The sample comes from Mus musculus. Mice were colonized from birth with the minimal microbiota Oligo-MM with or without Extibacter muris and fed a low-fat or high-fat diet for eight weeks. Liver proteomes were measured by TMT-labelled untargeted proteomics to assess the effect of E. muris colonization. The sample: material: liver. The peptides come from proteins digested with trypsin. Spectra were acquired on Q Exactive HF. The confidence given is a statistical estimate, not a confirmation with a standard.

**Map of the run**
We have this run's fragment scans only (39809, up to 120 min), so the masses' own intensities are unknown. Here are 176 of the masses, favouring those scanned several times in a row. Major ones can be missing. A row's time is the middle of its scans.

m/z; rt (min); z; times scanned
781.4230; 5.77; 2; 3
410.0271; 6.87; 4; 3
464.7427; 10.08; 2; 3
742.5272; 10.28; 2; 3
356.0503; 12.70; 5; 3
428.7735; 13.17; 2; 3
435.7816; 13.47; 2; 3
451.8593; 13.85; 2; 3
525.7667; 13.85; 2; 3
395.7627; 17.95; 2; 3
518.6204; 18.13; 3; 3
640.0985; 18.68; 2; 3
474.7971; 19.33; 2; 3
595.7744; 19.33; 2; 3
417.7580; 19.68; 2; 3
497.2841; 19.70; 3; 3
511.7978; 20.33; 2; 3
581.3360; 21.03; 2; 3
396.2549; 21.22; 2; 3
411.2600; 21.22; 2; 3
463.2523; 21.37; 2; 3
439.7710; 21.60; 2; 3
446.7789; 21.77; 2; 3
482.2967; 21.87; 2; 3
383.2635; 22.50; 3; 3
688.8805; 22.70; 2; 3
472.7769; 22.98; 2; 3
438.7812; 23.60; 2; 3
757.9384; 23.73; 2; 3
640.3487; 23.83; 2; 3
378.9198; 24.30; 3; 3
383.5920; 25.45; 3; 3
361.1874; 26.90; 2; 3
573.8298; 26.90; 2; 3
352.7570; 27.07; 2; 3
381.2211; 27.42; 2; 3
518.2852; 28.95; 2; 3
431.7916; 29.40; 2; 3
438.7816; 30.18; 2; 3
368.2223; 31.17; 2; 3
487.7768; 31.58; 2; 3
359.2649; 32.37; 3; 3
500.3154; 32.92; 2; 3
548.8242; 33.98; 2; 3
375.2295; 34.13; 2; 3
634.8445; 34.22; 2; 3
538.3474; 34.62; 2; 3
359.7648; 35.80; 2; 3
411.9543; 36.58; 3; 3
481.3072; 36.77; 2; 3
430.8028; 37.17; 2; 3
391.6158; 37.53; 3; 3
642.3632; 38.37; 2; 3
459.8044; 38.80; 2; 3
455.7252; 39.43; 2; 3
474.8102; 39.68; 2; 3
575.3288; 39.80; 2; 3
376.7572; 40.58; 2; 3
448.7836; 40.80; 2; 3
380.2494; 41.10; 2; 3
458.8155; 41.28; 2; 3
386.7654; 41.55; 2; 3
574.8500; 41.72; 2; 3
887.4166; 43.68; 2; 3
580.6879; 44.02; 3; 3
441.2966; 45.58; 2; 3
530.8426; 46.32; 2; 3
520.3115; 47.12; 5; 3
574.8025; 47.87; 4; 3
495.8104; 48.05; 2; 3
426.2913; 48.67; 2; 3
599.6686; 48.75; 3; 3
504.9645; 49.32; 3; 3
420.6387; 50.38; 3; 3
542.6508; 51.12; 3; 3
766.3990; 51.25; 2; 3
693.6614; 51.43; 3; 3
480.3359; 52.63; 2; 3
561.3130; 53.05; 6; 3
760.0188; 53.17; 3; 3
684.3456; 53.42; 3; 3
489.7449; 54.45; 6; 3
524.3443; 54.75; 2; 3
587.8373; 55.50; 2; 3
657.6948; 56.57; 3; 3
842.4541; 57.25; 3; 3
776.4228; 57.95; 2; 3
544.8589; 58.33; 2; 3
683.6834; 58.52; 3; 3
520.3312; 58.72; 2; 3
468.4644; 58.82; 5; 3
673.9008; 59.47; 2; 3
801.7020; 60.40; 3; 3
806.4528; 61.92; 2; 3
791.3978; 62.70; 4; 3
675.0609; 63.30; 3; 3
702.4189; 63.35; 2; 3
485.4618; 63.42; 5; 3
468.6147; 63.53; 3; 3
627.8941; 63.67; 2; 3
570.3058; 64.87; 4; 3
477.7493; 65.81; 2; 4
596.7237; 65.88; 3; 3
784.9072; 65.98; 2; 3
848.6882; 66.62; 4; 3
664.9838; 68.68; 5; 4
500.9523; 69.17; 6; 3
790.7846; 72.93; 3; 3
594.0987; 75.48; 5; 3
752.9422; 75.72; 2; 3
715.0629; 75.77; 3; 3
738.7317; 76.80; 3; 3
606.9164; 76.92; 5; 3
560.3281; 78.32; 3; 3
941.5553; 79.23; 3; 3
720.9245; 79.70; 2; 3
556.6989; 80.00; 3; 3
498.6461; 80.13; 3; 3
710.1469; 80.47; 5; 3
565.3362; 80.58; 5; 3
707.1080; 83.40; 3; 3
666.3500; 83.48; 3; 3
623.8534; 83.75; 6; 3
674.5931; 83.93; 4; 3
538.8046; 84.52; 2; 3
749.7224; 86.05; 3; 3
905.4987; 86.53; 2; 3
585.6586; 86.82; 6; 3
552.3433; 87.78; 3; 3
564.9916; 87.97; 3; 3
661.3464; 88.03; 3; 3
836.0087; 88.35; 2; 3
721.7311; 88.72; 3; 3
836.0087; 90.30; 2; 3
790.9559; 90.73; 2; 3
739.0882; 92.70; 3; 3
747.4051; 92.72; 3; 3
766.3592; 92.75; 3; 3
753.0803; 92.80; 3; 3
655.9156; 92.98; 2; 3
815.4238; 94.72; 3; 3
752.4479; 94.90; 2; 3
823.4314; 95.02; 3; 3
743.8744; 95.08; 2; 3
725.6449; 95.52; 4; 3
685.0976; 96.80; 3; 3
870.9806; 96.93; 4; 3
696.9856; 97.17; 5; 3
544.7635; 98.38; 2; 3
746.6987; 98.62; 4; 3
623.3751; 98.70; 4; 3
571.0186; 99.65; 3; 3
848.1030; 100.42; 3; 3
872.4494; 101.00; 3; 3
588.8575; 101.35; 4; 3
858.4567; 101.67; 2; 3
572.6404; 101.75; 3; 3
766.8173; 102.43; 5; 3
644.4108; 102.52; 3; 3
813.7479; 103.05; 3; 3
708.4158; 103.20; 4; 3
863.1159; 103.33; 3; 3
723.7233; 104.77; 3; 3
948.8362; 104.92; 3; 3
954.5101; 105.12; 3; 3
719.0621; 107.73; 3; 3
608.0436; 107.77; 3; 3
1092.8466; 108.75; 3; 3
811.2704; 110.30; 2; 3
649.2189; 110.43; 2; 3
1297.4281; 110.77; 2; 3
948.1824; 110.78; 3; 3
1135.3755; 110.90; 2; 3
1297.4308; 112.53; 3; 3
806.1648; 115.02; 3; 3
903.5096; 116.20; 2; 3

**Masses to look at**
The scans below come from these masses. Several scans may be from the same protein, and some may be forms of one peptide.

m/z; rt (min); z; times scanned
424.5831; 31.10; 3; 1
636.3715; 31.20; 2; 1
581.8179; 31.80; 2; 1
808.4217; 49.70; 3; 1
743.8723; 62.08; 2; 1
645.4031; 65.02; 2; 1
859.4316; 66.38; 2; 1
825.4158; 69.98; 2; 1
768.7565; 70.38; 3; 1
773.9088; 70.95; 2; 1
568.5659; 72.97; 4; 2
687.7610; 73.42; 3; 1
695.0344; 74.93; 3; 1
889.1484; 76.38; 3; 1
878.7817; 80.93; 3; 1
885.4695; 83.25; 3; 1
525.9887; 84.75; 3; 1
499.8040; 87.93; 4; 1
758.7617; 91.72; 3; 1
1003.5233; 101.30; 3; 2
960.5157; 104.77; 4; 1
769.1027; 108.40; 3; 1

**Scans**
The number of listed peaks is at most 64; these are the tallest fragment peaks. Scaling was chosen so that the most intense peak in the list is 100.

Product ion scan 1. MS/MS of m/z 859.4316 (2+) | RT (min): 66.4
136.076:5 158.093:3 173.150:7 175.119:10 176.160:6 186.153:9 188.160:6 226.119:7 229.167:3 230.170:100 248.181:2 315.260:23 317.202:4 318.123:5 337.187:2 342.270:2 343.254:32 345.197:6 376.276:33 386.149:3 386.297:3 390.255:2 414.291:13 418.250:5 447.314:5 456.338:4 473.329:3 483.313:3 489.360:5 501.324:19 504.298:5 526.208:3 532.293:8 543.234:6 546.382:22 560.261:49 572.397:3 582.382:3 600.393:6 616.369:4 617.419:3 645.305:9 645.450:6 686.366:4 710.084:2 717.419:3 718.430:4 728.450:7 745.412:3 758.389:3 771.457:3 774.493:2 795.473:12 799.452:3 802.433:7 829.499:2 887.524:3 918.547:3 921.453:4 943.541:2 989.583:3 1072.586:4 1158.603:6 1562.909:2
Annotated peaks:
m/z 175.119: y1 +R
m/z 560.261: y4 +PQC(+57.02)
m/z 343.254: b1 +(+229.16)-L
m/z 456.338: b2 +L
m/z 616.369: b3 +C(+57.02)
m/z 745.412: b4 +E
m/z 802.433: b5 +G
m/z 1158.603: b8 +LQD
m/z 158.093: y1-NH3
m/z 318.123: y2-NH3
m/z 543.234: y4-NH3
m/z 315.260: a1
m/z 717.419: a4
m/z 386.149: internal-PQC(+57.02)
m/z 230.170: tag ion
Sequence: (+229.16)-LLC(+57.02)EGLQDPQC(+57.02)R (secure, 99%)
Source protein: Ribonuclease inhibitor (Rnh1, Q91VI7)

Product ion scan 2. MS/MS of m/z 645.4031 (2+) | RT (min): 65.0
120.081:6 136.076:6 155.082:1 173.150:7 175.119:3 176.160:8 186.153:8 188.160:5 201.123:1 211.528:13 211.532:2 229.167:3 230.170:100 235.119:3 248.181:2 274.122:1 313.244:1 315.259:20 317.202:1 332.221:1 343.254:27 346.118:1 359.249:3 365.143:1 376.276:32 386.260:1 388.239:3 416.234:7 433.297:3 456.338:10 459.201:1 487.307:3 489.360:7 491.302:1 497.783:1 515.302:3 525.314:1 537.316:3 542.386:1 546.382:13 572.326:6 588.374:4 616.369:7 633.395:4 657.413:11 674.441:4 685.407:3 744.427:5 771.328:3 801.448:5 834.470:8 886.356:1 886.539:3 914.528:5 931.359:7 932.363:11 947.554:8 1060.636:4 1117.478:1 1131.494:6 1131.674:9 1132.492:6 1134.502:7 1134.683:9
Annotated peaks:
m/z 376.276: y1 +K(+229.16)
m/z 489.360: y2 +L
m/z 546.382: y3 +G
m/z 674.441: y4 +Q
m/z 834.470: y5 +C(+57.02)
m/z 947.554: y6 +L
m/z 343.254: b1 +(+229.16)-I
m/z 456.338: b2 +L
m/z 616.369: b3 +C(+57.02)
m/z 744.427: b4 +Q
m/z 801.448: b5 +G
m/z 914.528: b6 +L
m/z 359.249: y1-NH3
m/z 657.413: y4-NH3
m/z 315.259: a1
m/z 588.374: a3
m/z 886.539: a6
m/z 346.118: internal-C(+57.02)QG
m/z 459.201: internal-LC(+57.02)QG
m/z 230.170: tag ion
Sequence: (+229.16)-ILC(+57.02)QGLK(+229.16) (secure, 99%)
Source protein: Ribonuclease inhibitor (Rnh1, Q91VI7) (or a close relative)

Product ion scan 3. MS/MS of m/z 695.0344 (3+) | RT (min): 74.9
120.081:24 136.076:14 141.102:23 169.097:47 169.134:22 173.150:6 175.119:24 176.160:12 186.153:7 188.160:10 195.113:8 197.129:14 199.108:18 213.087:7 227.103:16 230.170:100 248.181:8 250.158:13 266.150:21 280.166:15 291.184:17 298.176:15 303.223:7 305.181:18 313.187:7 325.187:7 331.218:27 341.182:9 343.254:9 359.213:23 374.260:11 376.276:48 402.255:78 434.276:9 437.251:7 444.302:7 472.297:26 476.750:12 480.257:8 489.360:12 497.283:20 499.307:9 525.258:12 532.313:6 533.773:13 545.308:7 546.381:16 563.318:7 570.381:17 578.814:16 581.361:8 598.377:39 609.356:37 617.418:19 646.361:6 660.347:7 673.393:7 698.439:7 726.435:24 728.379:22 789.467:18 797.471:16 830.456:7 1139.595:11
Annotated peaks:
m/z 376.276: y1 +K(+229.16)
m/z 489.360: y2 +L
m/z 546.381: y3 +G
m/z 617.418: y4 +A
m/z 789.467: y6 +GD
m/z 359.213: b1 +(+229.16)-E
m/z 472.297: b2 +L
m/z 609.356: b3 +H
m/z 305.181: b3 2+
m/z 476.750: b6 2+ +LN(+0.98)D
m/z 533.773: b7 2+ +N
m/z 525.258: b7-NH3 2+
m/z 331.218: a1
m/z 444.302: a2
m/z 581.361: a3
m/z 230.170: tag ion
Sequence: (+229.16)-ELHLN(+0.98)DNPMGDAGLK(+229.16) (probable, 85%); alternatively (+229.16)-ELHLNDN(+0.98)PMGDAGLK(+229.16) (outside chance, 10%)
Source protein: Ribonuclease inhibitor (Rnh1, Q91VI7)

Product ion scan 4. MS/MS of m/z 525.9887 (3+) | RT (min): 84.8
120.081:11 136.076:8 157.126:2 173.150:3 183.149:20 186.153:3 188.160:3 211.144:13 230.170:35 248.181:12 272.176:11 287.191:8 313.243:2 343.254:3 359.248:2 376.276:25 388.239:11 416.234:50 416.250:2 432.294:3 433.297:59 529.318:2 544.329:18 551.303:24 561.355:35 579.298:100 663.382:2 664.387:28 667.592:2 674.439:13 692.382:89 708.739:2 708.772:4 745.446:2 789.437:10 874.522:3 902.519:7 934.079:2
Annotated peaks:
m/z 376.276: y1 +K(+229.16)
m/z 433.297: y2 +G
m/z 561.355: y3 +Q
m/z 674.439: y4 +L
m/z 287.191: b1 +(+229.16)-G
m/z 416.234: b2 +E
m/z 579.298: b3 +Y
m/z 692.382: b4 +L
m/z 789.437: b5 +P
m/z 902.519: b6 +L
m/z 359.248: y1-NH3
m/z 544.329: y3-NH3
m/z 388.239: a2
m/z 551.303: a3
m/z 664.387: a4
m/z 874.522: a6
m/z 183.149: internal-LP-CO
m/z 211.144: internal-LP
m/z 136.076: imm Y
m/z 230.170: tag ion
Sequence: (+229.16)-GEYLPLLQGK(+229.16) (secure, 99%)
Source protein: Ornithine transcarbamylase, mitochondrial (Otc, P11725)

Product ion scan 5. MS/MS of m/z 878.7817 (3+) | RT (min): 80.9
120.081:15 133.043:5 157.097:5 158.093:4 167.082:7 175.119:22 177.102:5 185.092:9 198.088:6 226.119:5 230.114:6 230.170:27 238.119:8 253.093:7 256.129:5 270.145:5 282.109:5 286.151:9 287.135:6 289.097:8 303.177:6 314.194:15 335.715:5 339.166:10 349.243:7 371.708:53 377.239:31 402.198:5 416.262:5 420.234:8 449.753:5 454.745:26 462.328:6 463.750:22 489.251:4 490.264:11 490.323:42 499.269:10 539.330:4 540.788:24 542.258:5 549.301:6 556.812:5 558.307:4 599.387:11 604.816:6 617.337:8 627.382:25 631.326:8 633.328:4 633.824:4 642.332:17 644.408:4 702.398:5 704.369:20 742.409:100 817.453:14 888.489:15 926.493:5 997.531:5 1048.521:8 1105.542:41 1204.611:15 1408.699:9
Annotated peaks:
m/z 175.119: y1 +R
m/z 303.177: y2 +Q
m/z 416.262: y3 +I
m/z 617.337: y5 +SN
m/z 704.369: y6 +S
m/z 817.453: y7 +L
m/z 888.489: y8 +A
m/z 1048.521: y9 +C(+57.02)
m/z 1105.542: y10 +G
m/z 1204.611: y11 +V
m/z 1408.699: y13 +GF
m/z 377.239: b1 +(+229.16)-F
m/z 490.323: b2 +L
m/z 627.382: b3 +H
m/z 314.194: b3 2+
m/z 742.409: b4 +D
m/z 371.708: b4 2+
m/z 420.234: b5 2+ +P
m/z 926.493: b6 +S
m/z 463.750: b6 2+
m/z 997.531: b7 +A
m/z 499.269: b7 2+
m/z 642.332: b10 2+ +TQG
m/z 158.093: y1-NH3
m/z 286.151: y2-NH3
m/z 454.745: b6-H2O 2+
m/z 490.264: b7-H2O 2+
m/z 540.788: b8-H2O 2+
m/z 604.816: b9-H2O 2+
m/z 633.328: b10-H2O 2+
m/z 633.824: b10-NH3 2+
m/z 349.243: a1
m/z 462.328: a2
m/z 599.387: a3
m/z 157.097: internal-VG
m/z 167.082: internal-PS-H2O
m/z 185.092: internal-PS
m/z 230.114: internal-TQ
m/z 238.119: internal-PSA-H2O
m/z 253.093: internal-HD
m/z 256.129: internal-PSA
m/z 287.135: internal-TQG
m/z 289.097: internal-GC(+57.02)A
m/z 402.198: internal-LSSN
m/z 542.258: internal-PSATQG
m/z 120.081: imm F
m/z 133.043: imm C(cam)
m/z 230.170: tag ion
Sequence: (+229.16)-FLHDPSATQGFVGC(+57.02)ALSSNIQR (secure, 99%)
Source protein: Selenium-binding protein 2 (Selenbp2, Q63836) (or a close relative)

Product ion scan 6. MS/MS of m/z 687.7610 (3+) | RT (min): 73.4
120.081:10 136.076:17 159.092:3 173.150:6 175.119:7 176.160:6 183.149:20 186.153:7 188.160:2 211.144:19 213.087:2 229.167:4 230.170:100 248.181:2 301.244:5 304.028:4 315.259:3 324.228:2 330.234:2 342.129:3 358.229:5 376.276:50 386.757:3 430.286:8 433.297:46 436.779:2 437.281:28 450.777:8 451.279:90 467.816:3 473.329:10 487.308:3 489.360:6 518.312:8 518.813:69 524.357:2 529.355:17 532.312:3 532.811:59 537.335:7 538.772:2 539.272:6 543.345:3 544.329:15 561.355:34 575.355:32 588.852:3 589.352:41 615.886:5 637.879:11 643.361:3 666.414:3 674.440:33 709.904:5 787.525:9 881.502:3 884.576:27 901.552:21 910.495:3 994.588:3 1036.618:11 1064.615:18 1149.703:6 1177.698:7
Compared with scan 4, this peptide measures about 485.32 Da heavier. The peaks in common include that scan's y1, y2, y3 and y4. Moved by the same mass: that scan's b2 to 901.552 (b4 here), b3 to 1064.615 (b5 here), b4 to 1177.698 (b6 here).
Annotated peaks:
m/z 376.276: y1 +K(+229.16)
m/z 433.297: y2 +G
m/z 561.355: y3 +Q
m/z 674.440: y4 +L
m/z 787.525: y5 +L
m/z 884.576: y6 +P
m/z 358.229: b1 +(+229.16)-Q
m/z 386.757: b3 2+ +K(+229.16)G
m/z 901.552: b4 +E
m/z 451.279: b4 2+
m/z 1064.615: b5 +Y
m/z 532.811: b5 2+
m/z 1177.698: b6 +L
m/z 589.352: b6 2+
m/z 637.879: b7 2+ +P
m/z 543.345: y3-H2O
m/z 544.329: y3-NH3
m/z 330.234: a1
m/z 1036.618: a5
m/z 1149.703: a6
m/z 183.149: internal-LP-CO
m/z 211.144: internal-LP
m/z 324.228: internal-LPL
m/z 136.076: imm Y
m/z 230.170: tag ion
Sequence: (+229.16)-QK(+229.16)GEYLPLLQGK(+229.16) (secure, 99%)
Source protein: Ornithine transcarbamylase, mitochondrial (Otc, P11725)

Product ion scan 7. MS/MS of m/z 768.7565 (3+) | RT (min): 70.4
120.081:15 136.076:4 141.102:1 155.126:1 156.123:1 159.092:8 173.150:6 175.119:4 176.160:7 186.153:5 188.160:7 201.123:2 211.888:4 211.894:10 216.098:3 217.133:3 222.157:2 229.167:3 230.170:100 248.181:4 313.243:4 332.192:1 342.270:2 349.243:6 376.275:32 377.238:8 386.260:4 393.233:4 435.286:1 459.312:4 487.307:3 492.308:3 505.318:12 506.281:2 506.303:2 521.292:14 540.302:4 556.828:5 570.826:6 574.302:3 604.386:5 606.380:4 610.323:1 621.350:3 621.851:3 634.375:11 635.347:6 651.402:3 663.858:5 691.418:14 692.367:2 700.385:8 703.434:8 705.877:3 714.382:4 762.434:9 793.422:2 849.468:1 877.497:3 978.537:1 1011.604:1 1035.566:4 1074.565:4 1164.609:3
Annotated peaks:
m/z 376.275: y1 +K(+229.16)
m/z 505.318: y2 +E
m/z 604.386: y3 +V
m/z 691.418: y4 +S
m/z 877.497: y5 +W
m/z 978.537: y6 +T
m/z 1035.566: y7 +G
m/z 1164.609: y8 +E
m/z 377.238: b1 +(+229.16)-F
m/z 540.302: b2 +Y
m/z 1011.604: b4 +K(+229.16)N
m/z 506.303: b4 2+
m/z 570.826: b5 2+ +E
m/z 635.347: b6 2+ +E
m/z 663.858: b7 2+ +G
m/z 714.382: b8 2+ +T
m/z 487.307: y2-H2O
m/z 349.243: a1
m/z 120.081: imm F
m/z 136.076: imm Y
m/z 159.092: imm W
m/z 230.170: tag ion
Sequence: (+229.16)-FYK(+229.16)NEEGTWSVEK(+229.16) (secure, 99%)
Source protein: Selenium-binding protein 2 (Selenbp2, Q63836)

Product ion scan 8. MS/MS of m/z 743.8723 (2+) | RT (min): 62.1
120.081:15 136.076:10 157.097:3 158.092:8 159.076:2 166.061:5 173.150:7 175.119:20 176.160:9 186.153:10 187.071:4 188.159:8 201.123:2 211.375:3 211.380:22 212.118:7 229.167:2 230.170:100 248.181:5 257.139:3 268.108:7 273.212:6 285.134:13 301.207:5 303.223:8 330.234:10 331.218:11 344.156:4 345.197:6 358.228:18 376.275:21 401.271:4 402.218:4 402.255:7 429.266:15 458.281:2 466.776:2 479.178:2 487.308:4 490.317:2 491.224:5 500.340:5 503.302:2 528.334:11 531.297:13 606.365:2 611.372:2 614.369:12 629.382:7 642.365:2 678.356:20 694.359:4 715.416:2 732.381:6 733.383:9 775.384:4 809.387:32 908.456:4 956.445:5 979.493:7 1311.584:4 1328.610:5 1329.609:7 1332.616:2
Annotated peaks:
m/z 175.119: y1 +R
m/z 678.356: y6
m/z 956.445: y8 +YD
m/z 331.218: b1 +(+229.16)-T
m/z 402.255: b2 +A
m/z 531.297: b3 +E
m/z 694.359: b4 +Y
m/z 809.387: b5 +D
m/z 908.456: b6 +V
m/z 979.493: b7 +A
m/z 158.092: y1-NH3
m/z 344.156: y3-NH3
m/z 491.224: y4-NH3
m/z 303.223: a1
m/z 503.302: a3
m/z 479.178: internal-AEYD
m/z 120.081: imm F
m/z 136.076: imm Y
m/z 230.170: tag ion
Sequence: (+229.16)-TAEYDVAFGER (secure, 99%)
Source protein: Collagen alpha-1(VI) chain (Col6a1, Q04857)

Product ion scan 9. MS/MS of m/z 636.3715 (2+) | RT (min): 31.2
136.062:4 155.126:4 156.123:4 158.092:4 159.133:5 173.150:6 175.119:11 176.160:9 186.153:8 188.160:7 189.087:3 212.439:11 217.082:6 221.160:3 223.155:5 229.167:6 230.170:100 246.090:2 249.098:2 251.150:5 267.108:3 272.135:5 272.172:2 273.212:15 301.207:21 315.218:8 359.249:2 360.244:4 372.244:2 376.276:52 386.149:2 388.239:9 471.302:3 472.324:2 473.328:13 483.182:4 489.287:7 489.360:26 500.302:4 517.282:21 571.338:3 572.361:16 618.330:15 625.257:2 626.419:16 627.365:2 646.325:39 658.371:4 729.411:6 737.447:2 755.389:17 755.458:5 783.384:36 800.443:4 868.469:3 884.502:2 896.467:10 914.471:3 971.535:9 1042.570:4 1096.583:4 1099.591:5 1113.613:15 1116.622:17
Annotated peaks:
m/z 376.276: y1 +K(+229.16)
m/z 489.360: y2 +L
m/z 626.419: y3 +H
m/z 755.458: y4 +E
m/z 884.502: y5 +E
m/z 971.535: y6 +S
m/z 301.207: b1 +(+229.16)-A
m/z 388.239: b2 +S
m/z 517.282: b3 +E
m/z 646.325: b4 +E
m/z 783.384: b5 +H
m/z 896.467: b6 +L
m/z 359.249: y1-NH3
m/z 737.447: y4-H2O
m/z 273.212: a1
m/z 360.244: a2
m/z 489.287: a3
m/z 618.330: a4
m/z 755.389: a5
m/z 868.469: a6
m/z 627.365: precursor-H2O 2+
m/z 189.087: internal-SE-CO
m/z 217.082: internal-SE
m/z 223.155: internal-HL-CO
m/z 249.098: internal-EH-H2O
m/z 251.150: internal-HL
m/z 267.108: internal-EH
m/z 483.182: internal-SEEH
m/z 230.170: tag ion
Sequence: (+229.16)-ASEEHLK(+229.16) (secure, 99%)
Source protein: Nucleoside diphosphate kinase B (Nme2, Q01768)

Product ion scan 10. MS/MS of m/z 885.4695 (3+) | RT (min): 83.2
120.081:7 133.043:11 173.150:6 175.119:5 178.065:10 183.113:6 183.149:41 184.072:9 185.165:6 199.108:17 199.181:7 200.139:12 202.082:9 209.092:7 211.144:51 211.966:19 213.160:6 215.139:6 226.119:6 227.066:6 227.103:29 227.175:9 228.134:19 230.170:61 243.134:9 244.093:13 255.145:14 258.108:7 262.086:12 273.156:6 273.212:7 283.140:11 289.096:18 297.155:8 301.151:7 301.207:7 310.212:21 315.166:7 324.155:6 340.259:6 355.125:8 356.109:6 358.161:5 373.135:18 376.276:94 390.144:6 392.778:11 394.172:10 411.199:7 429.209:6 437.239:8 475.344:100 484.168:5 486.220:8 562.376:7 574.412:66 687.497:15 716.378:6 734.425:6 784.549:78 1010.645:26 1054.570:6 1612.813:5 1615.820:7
Annotated peaks:
m/z 376.276: y1 +K(+229.16)
m/z 475.344: y2 +V
m/z 574.412: y3 +V
m/z 687.497: y4 +L
m/z 784.549: y5 +P
m/z 392.778: y5 2+
m/z 1010.645: y7 +PE
m/z 202.082: b3 +GGS
m/z 301.151: b4 +V
m/z 429.209: b5 +Q
m/z 184.072: b3-H2O
m/z 283.140: b4-H2O
m/z 411.199: b5-H2O
m/z 273.156: a4
m/z 183.149: internal-PL-CO
m/z 185.165: internal-VL-CO
m/z 199.108: internal-PE-CO
m/z 200.139: internal-VQ-CO
m/z 209.092: internal-PE-H2O
m/z 211.144: internal-PL
m/z 213.160: internal-VL
m/z 215.139: internal-LT
m/z 226.119: internal-QP
m/z 227.103: internal-PE
m/z 228.134: internal-VQ
m/z 243.134: internal-LE
m/z 244.093: internal-DQ
m/z 258.108: internal-QE
m/z 262.086: internal-TC(+57.02)
m/z 289.096: internal-C(+57.02)Q
m/z 297.155: internal-SVQ-H2O
m/z 310.212: internal-PLV
m/z 315.166: internal-SVQ
m/z 324.155: internal-PEP
m/z 355.125: internal-EDQ-H2O
m/z 358.161: internal-LED
m/z 373.135: internal-EDQ
m/z 390.144: internal-TC(+57.02)Q
m/z 437.239: internal-PEPL
m/z 486.220: internal-LEDQ
m/z 133.043: imm C(cam)
m/z 230.170: tag ion
Sequence: GGSVQVLEDQELTC(+57.02)QPEPLVVK(+229.16) (probable, 90%)
Source protein: Selenium-binding protein 2 (Selenbp2, Q63836) (or a close relative)

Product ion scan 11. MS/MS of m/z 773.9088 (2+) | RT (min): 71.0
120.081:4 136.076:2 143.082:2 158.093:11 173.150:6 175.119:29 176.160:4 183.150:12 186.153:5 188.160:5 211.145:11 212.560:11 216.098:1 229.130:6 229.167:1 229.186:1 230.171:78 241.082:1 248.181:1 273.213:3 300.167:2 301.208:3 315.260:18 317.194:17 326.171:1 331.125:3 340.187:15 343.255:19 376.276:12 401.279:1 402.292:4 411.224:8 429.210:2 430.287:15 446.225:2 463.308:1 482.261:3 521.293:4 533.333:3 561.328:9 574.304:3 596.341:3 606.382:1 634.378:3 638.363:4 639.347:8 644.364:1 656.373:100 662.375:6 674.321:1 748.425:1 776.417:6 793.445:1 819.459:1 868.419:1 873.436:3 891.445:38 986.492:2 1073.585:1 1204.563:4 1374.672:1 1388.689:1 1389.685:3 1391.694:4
Annotated peaks:
m/z 175.119: y1 +R
m/z 317.194: y3 +AA
m/z 656.373: y6 +PLE
m/z 986.492: y9 +TND
m/z 1204.563: y11 +SM
m/z 343.255: b1 +(+229.16)-L
m/z 430.287: b2 +S
m/z 561.328: b3 +M
m/z 662.375: b4 +T
m/z 776.417: b5 +N
m/z 891.445: b6 +D
m/z 158.093: y1-NH3
m/z 229.130: y2-NH3
m/z 300.167: y3-NH3
m/z 429.210: y4-NH3
m/z 638.363: y6-H2O
m/z 639.347: y6-NH3
m/z 868.419: y8-NH3
m/z 644.364: b4-H2O
m/z 873.436: b6-H2O
m/z 315.260: a1
m/z 402.292: a2
m/z 533.333: a3
m/z 634.378: a4
m/z 748.425: a5
m/z 143.082: internal-AA
m/z 183.150: internal-PL-CO
m/z 211.145: internal-PL
m/z 216.098: internal-TN
m/z 326.171: internal-DPL
m/z 331.125: internal-TND
m/z 340.187: internal-PLE
m/z 411.224: internal-PLEA
m/z 482.261: internal-PLEAA
m/z 230.171: tag ion
Sequence: (+229.16)-LSMTNDPLEAAR (secure, 99%)
Source protein: Ornithine transcarbamylase, mitochondrial (Otc, P11725)

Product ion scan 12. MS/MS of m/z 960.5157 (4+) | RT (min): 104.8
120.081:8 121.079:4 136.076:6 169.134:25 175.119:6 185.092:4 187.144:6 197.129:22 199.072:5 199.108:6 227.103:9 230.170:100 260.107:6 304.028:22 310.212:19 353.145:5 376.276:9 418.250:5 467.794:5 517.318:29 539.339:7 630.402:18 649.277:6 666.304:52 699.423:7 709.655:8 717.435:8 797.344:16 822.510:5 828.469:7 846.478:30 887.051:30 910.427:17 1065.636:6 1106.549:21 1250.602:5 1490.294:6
Annotated peaks:
m/z 175.119: y1 +R
m/z 666.304: y5
m/z 797.344: y6 +M
m/z 910.427: y7 +L
m/z 1106.549: y9 +PV
m/z 1250.602: y11 +GS
m/z 418.250: b2 +(+229.16)-ST
m/z 517.318: b3 +V
m/z 630.402: b4 +L
m/z 717.435: b5 +S
m/z 846.478: b6 +E
m/z 887.051: b12 2+
m/z 649.277: y5-NH3
m/z 699.423: b5-H2O
m/z 828.469: b6-H2O
m/z 169.134: internal-PV-CO
m/z 185.092: internal-PS
m/z 197.129: internal-PV
m/z 199.108: internal-EP-CO
m/z 227.103: internal-EP
m/z 310.212: internal-PVL
m/z 120.081: imm F
m/z 136.076: imm Y
m/z 230.170: tag ion
Sequence: (+229.16)-STVLSEPVLFLK(+229.16)PSTAYAPEGSPVLMPAYC(+57.02)R (probable, 90%)
Source protein: Oxaloacetate tautomerase FAHD1, mitochondrial (Fahd1, Q8R0F8)

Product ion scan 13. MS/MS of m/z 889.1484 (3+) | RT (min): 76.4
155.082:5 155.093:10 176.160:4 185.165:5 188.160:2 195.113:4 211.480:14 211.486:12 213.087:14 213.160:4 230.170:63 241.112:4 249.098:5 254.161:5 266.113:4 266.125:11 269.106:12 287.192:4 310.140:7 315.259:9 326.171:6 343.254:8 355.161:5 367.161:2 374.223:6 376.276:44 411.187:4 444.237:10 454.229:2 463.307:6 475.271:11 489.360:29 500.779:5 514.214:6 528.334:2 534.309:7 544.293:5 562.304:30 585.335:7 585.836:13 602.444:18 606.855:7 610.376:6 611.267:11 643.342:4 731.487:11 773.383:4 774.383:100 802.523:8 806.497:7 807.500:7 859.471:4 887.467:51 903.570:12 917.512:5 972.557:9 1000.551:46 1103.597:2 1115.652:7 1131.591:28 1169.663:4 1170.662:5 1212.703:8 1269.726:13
Annotated peaks:
m/z 376.276: y1 +K(+229.16)
m/z 489.360: y2 +I
m/z 602.444: y3 +I
m/z 731.487: y4 +E
m/z 802.523: y5 +A
m/z 903.570: y6 +T
m/z 1115.652: y8 +PD
m/z 1212.703: y9 +P
m/z 606.855: y9 2+
m/z 1269.726: y10 +G
m/z 287.192: b1 +(+229.16)-G
m/z 374.223: b2 +S
m/z 475.271: b3 +T
m/z 562.304: b4 +S
m/z 774.383: b6 +PD
m/z 887.467: b7 +L
m/z 1000.551: b8 +L
m/z 1131.591: b9 +M
m/z 544.293: b4-H2O
m/z 534.309: a4
m/z 859.471: a7
m/z 972.557: a8
m/z 1103.597: a9
m/z 155.082: internal-GP
m/z 195.113: internal-PP
m/z 213.087: internal-PD
m/z 241.112: internal-MH-CO
m/z 266.125: internal-HQ
m/z 269.106: internal-MH
m/z 310.140: internal-PPD
m/z 326.171: internal-PDL
m/z 367.161: internal-GPPD
m/z 411.187: internal-PPDT
m/z 514.214: internal-PDTAE
m/z 611.267: internal-PPDTAE
m/z 230.170: tag ion
Sequence: (+229.16)-GSTSPDLLMHQGPPDTAEIIK(+229.16) (secure, 99%)
Source protein: Alpha-ketoglutarate dehydrogenase component 4 (Kgd4, Q9CQX8)

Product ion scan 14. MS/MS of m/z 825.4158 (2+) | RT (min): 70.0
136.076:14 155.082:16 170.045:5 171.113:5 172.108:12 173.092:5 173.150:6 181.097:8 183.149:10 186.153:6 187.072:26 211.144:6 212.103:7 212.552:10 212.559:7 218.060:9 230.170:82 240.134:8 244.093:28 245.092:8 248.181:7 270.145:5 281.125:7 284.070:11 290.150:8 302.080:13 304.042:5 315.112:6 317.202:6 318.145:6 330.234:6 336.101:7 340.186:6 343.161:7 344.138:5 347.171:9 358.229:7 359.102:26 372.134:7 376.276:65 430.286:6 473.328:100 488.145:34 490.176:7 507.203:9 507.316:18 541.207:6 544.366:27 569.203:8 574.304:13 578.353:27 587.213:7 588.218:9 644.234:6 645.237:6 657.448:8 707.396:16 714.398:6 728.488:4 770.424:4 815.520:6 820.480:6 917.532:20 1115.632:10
Annotated peaks:
m/z 376.276: y1 +K(+229.16)
m/z 507.316: y2 +M
m/z 578.353: y3 +A
m/z 707.396: y4 +E
m/z 820.480: y5 +L
m/z 917.532: y6 +P
m/z 1115.632: y8 +PT
m/z 218.060: b2 +C(+57.02)G
m/z 315.112: b3 +P
m/z 372.134: b4 +G
m/z 344.138: a4
m/z 212.103: internal-GPG
m/z 318.145: internal-PGY
m/z 340.186: internal-PLE
m/z 136.076: imm Y
m/z 230.170: tag ion
Sequence: C(+57.02)GPGYPTPLEAMK(+229.16) (secure, 99%)
Source protein: Selenium-binding protein 2 (Selenbp2, Q63836)

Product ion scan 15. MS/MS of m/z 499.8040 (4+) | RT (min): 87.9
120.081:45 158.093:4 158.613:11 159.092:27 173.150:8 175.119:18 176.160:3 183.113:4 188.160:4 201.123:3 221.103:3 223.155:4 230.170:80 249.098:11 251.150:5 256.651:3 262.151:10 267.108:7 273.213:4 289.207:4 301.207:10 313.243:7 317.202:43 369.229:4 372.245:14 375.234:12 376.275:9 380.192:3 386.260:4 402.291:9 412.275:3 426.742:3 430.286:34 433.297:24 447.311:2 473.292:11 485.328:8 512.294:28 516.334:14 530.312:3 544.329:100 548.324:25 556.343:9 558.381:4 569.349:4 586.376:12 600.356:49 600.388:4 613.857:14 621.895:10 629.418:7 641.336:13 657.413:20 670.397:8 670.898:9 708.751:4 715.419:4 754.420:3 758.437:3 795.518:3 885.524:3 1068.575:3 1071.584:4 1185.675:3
Annotated peaks:
m/z 175.119: y1 +R
m/z 262.151: y2 +S
m/z 375.234: y3 +L
m/z 512.294: y4 +H
m/z 256.651: y4 2+
m/z 641.336: y5 +E
m/z 754.420: y6 +L
m/z 556.343: y7 2+ +K(+229.16)
m/z 613.857: y8 2+ +D
m/z 670.397: y9 2+ +L
m/z 317.202: b1 +(+229.16)-S
m/z 430.286: b2 +L
m/z 544.329: b3 +N
m/z 657.413: b4 +I
m/z 885.524: b6 +LD
m/z 621.895: b7 2+ +K(+229.16)
m/z 158.093: y1-NH3
m/z 412.275: b2-H2O
m/z 289.207: a1
m/z 402.291: a2
m/z 516.334: a3
m/z 629.418: a4
m/z 183.113: internal-LS-H2O
m/z 201.123: internal-LS
m/z 223.155: internal-HL-CO
m/z 249.098: internal-EH-H2O
m/z 251.150: internal-HL
m/z 267.108: internal-EH
m/z 380.192: internal-LEH
m/z 473.292: internal-DK(+229.16)
m/z 586.376: internal-LDK(+229.16)
m/z 600.388: internal-K(+229.16)LE
m/z 715.419: internal-DK(+229.16)LE
m/z 230.170: tag ion
m/z 670.898: y9 2+ iso1
Sequence: (+229.16)-SLNILDK(+229.16)LEHLSR (secure, 99%)
Source protein: Carboxylesterase 3B (Ces3b, Q8VCU1)

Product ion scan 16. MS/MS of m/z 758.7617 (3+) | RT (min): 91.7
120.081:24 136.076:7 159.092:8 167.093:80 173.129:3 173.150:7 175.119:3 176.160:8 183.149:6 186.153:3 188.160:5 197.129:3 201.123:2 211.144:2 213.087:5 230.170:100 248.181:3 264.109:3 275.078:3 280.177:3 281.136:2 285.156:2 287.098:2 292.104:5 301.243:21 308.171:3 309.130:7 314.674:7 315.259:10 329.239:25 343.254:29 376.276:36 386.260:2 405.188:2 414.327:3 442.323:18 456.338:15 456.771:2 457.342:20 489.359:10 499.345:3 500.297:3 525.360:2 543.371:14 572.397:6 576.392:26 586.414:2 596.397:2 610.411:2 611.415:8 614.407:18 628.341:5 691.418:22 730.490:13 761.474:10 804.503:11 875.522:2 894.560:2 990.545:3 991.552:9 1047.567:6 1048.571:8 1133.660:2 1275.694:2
Annotated peaks: no assignments
Sequence: none found

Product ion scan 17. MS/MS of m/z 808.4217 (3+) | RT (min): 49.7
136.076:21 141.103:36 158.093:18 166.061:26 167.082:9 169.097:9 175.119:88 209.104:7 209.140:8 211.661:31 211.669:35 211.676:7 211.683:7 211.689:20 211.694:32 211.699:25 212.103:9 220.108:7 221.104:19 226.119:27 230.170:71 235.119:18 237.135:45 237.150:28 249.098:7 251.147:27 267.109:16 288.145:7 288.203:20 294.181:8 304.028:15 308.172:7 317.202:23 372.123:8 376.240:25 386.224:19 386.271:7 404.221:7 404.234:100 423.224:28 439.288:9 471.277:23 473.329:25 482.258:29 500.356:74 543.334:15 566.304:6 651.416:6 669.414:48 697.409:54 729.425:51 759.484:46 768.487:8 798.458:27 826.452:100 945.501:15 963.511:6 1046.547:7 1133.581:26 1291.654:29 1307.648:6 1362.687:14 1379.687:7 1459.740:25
Annotated peaks:
m/z 175.119: y1 +R
m/z 288.203: y2 +I
m/z 500.356: y4 +VI
m/z 729.425: y6 +ND
m/z 945.501: y8 +TD
m/z 1046.547: y9 +T
m/z 1133.581: y10 +S
m/z 1291.654: y12 +GT
m/z 1362.687: y13 +A
m/z 1459.740: y14 +P
m/z 317.202: b1 +(+229.16)-S
m/z 404.234: b2 +S
m/z 697.409: b5 +PPV
m/z 826.452: b6 +E
m/z 963.511: b7 +H
m/z 482.258: b7 2+
m/z 566.304: b9 2+ +PA
m/z 158.093: y1-NH3
m/z 386.224: b2-H2O
m/z 376.240: a2
m/z 669.414: a5
m/z 798.458: a6
m/z 141.103: internal-PA-CO
m/z 169.097: internal-PA
m/z 226.119: internal-PAG
m/z 235.119: internal-HP
m/z 249.098: internal-EH-H2O
m/z 267.109: internal-EH
m/z 294.181: internal-PPV
m/z 423.224: internal-PPVE
m/z 230.170: tag ion
Sequence: (+229.16)-SSPPVEHPAGTSTTDNDVIIR at M+1 (secure, 99%)
Source protein: Ankycorbin (Rai14, Q9EP71)

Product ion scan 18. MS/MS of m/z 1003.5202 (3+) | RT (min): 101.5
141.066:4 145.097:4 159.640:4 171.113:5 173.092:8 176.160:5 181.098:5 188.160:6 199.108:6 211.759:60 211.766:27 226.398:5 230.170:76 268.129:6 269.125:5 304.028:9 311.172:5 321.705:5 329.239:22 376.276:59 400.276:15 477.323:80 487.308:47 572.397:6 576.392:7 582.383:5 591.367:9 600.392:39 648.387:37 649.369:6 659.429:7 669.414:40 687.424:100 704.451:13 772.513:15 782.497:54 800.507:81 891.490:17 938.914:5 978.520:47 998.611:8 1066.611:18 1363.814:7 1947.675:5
Annotated peaks: no assignments
Sequence: unknown

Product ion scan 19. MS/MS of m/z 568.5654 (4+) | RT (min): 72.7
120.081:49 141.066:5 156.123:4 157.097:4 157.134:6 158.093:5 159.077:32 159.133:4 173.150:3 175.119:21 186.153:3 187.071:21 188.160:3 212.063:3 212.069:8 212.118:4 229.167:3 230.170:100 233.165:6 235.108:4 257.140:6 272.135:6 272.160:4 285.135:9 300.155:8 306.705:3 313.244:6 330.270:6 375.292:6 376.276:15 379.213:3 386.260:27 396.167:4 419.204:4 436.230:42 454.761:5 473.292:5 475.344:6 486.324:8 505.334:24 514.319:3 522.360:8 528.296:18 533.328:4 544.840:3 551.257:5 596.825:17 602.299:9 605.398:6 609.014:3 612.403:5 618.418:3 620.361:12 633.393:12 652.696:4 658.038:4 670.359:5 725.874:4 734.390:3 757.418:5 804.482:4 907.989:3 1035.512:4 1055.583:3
Annotated peaks:
m/z 175.119: y1 +R
m/z 436.230: y3 +FN
m/z 551.257: y4 +D
m/z 454.761: y5 2+ +K(+229.16)
m/z 1055.583: y6 +F
m/z 528.296: y6 2+
m/z 596.825: y7 2+ +H
m/z 670.359: y8 2+ +F
m/z 734.390: y9 2+ +Q
m/z 609.014: y10 3+ +K(+229.16)
m/z 658.038: y11 3+ +F
m/z 187.071: b2 +DA
m/z 300.155: b3 +I
m/z 804.482: b5 +FK(+229.16)
m/z 158.093: y1-NH3
m/z 272.135: y2-NH3
m/z 419.204: y3-NH3
m/z 725.874: y9-NH3 2+
m/z 159.077: a2
m/z 272.160: a3
m/z 257.140: internal-FH-CO
m/z 285.135: internal-FH
m/z 473.292: internal-K(+229.16)D
m/z 486.324: internal-K(+229.16)Q
m/z 505.334: internal-FK(+229.16)
m/z 618.418: internal-IFK(+229.16)
m/z 620.361: internal-FK(+229.16)D
m/z 633.393: internal-FK(+229.16)Q
m/z 757.418: internal-HFK(+229.16)D
m/z 120.081: imm F
m/z 230.170: tag ion
Sequence: DAIFK(+229.16)QFHFK(+229.16)DFNR (secure, 99%)
Source protein: Pterin-4-alpha-carbinolamine dehydratase (Pcbd1, P61458)

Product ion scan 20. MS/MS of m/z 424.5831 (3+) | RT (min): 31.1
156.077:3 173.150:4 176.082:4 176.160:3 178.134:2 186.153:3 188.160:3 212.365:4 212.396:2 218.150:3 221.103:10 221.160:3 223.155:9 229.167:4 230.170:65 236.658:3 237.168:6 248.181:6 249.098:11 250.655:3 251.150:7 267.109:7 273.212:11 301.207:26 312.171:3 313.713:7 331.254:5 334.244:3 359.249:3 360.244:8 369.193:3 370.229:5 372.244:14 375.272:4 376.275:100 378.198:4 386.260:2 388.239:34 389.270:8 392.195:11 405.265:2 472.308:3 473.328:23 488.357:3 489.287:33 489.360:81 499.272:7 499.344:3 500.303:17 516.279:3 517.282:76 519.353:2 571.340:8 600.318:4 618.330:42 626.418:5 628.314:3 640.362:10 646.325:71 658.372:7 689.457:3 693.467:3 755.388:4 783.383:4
Same neutral mass as scan 9, at another charge and at about the same time. Recurring here: scan 9's b1, b2, b3, b4, b5, y1, y2 and y3.
Annotated peaks:
m/z 376.275: y1 +K(+229.16)
m/z 489.360: y2 +L
m/z 626.418: y3 +H
m/z 313.713: y3 2+
m/z 301.207: b1 +(+229.16)-A
m/z 388.239: b2 +S
m/z 517.282: b3 +E
m/z 646.325: b4 +E
m/z 783.383: b5 +H
m/z 392.195: b5 2+
m/z 359.249: y1-NH3
m/z 370.229: b2-H2O
m/z 499.272: b3-H2O
m/z 628.314: b4-H2O
m/z 273.212: a1
m/z 360.244: a2
m/z 489.287: a3
m/z 618.330: a4
m/z 755.388: a5
m/z 223.155: internal-HL-CO
m/z 249.098: internal-EH-H2O
m/z 251.150: internal-HL
m/z 267.109: internal-EH
m/z 230.170: tag ion
Sequence: (+229.16)-ASEEHLK(+229.16) (secure, 99%)
Source protein: Nucleoside diphosphate kinase B (Nme2, Q01768)

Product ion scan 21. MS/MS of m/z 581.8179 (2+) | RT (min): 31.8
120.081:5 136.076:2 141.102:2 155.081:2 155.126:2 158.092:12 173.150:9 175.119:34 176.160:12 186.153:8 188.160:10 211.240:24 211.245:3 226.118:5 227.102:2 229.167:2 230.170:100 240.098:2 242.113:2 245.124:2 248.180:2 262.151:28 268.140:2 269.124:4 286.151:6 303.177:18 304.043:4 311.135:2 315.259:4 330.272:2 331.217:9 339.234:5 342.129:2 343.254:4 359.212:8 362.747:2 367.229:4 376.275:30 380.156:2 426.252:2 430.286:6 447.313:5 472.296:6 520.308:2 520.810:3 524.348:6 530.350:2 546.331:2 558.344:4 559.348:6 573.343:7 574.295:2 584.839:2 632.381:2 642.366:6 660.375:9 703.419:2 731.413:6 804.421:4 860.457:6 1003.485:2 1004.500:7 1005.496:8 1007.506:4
Annotated peaks:
m/z 175.119: y1 +R
m/z 303.177: y2 +Q
m/z 804.421: y7
m/z 359.212: b1 +(+229.16)-E
m/z 472.296: b2 +L
m/z 573.343: b3 +T
m/z 660.375: b4 +S
m/z 731.413: b5 +A
m/z 860.457: b6 +E
m/z 158.092: y1-NH3
m/z 286.151: y2-NH3
m/z 642.366: b4-H2O
m/z 331.217: a1
m/z 632.381: a4
m/z 703.419: a5
m/z 230.170: tag ion
Sequence: (+229.16)-ELTSAEQR (secure, 99%)
Source protein: Golgb1 protein (Golgb1, B2RWW2)

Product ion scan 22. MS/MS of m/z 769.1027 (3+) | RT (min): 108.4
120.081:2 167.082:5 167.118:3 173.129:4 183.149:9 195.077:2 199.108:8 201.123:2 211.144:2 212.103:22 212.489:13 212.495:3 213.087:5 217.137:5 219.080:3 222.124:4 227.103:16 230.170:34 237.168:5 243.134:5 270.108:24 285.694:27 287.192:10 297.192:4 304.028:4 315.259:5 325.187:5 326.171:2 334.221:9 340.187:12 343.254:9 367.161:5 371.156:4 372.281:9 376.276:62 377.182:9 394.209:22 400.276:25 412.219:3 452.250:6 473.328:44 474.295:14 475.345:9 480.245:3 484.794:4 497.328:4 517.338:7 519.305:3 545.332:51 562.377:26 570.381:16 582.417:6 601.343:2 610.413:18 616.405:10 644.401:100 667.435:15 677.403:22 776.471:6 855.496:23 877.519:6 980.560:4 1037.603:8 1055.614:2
Annotated peaks:
m/z 376.276: y1 +K(+229.16)
m/z 475.345: y2 +V
m/z 562.377: y3 +S
m/z 677.403: y4 +D
m/z 776.471: y5 +V
m/z 877.519: y6 +T
m/z 343.254: b1 +(+229.16)-L
m/z 474.295: b2 +M
m/z 545.332: b3 +A
m/z 644.401: b4 +V
m/z 855.496: b6 +PN
m/z 1055.614: b8 +LS
m/z 1037.603: b8-H2O
m/z 315.259: a1
m/z 517.338: a3
m/z 616.405: a4
m/z 173.129: internal-LS-CO
m/z 201.123: internal-LS
m/z 212.103: internal-PN
m/z 219.080: internal-SM
m/z 243.134: internal-LE
m/z 325.187: internal-PNL
m/z 412.219: internal-PNLS
m/z 230.170: tag ion
Sequence: (+229.16)-LMAVPNLSMLETVDSVK(+229.16) (secure, 99%)
Source protein: Pyridoxal phosphate homeostasis protein (Plpbp, Q9Z2Y8)

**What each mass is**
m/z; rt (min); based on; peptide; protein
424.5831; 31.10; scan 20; (+229.16)-ASEEHLK(+229.16); Nme2
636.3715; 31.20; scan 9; (+229.16)-ASEEHLK(+229.16); Nme2
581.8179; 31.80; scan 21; (+229.16)-ELTSAEQR; Golgb1
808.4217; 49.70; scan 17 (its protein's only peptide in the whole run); (+229.16)-SSPPVEHPAGTSTTDNDVIIR at M+1; Rai14 (rests on one peptide)
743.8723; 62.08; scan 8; (+229.16)-TAEYDVAFGER; Col6a1
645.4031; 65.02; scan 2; (+229.16)-ILC(+57.02)QGLK(+229.16); Rnh1 (or a close relative)
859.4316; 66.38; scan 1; (+229.16)-LLC(+57.02)EGLQDPQC(+57.02)R; Rnh1
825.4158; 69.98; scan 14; C(+57.02)GPGYPTPLEAMK(+229.16); Selenbp2
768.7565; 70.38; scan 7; (+229.16)-FYK(+229.16)NEEGTWSVEK(+229.16); Selenbp2
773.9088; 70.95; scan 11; (+229.16)-LSMTNDPLEAAR; Otc
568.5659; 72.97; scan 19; DAIFK(+229.16)QFHFK(+229.16)DFNR; Pcbd1
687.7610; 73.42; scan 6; (+229.16)-QK(+229.16)GEYLPLLQGK(+229.16); Otc
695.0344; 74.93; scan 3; (+229.16)-ELHLN(+0.98)DNPMGDAGLK(+229.16) (site uncertain); Rnh1
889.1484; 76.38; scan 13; (+229.16)-GSTSPDLLMHQGPPDTAEIIK(+229.16); Kgd4
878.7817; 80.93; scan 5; (+229.16)-FLHDPSATQGFVGC(+57.02)ALSSNIQR; Selenbp2 (or a close relative)
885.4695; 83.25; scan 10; GGSVQVLEDQELTC(+57.02)QPEPLVVK(+229.16); Selenbp2 (or a close relative)
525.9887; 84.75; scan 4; (+229.16)-GEYLPLLQGK(+229.16); Otc
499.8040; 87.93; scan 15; (+229.16)-SLNILDK(+229.16)LEHLSR; Ces3b
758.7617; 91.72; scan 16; unknown; -
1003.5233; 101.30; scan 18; unknown; -
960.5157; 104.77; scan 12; (+229.16)-STVLSEPVLFLK(+229.16)PSTAYAPEGSPVLMPAYC(+57.02)R; Fahd1
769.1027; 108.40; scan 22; (+229.16)-LMAVPNLSMLETVDSVK(+229.16); Plpbp

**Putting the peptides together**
- Scans 1, 2 and 3: 3 peptides of Ribonuclease inhibitor (Rnh1, Q91VI7). These scans cover residues 112-138 and 184-190 of its 456 residues. 1 of the peptides could also come from a close relative.
- Scans 4, 6 and 11: 3 peptides of Ornithine transcarbamylase, mitochondrial (Otc, P11725). These scans cover residues 69-80 and 244-255 of its 354 residues.
- Scans 5, 7, 10 and 14: 4 peptides of Selenium-binding protein 2 (Selenbp2, Q63836). These scans cover residues 8-20, 255-289 and 358-379 of its 472 residues. 2 of the peptides could also come from a close relative.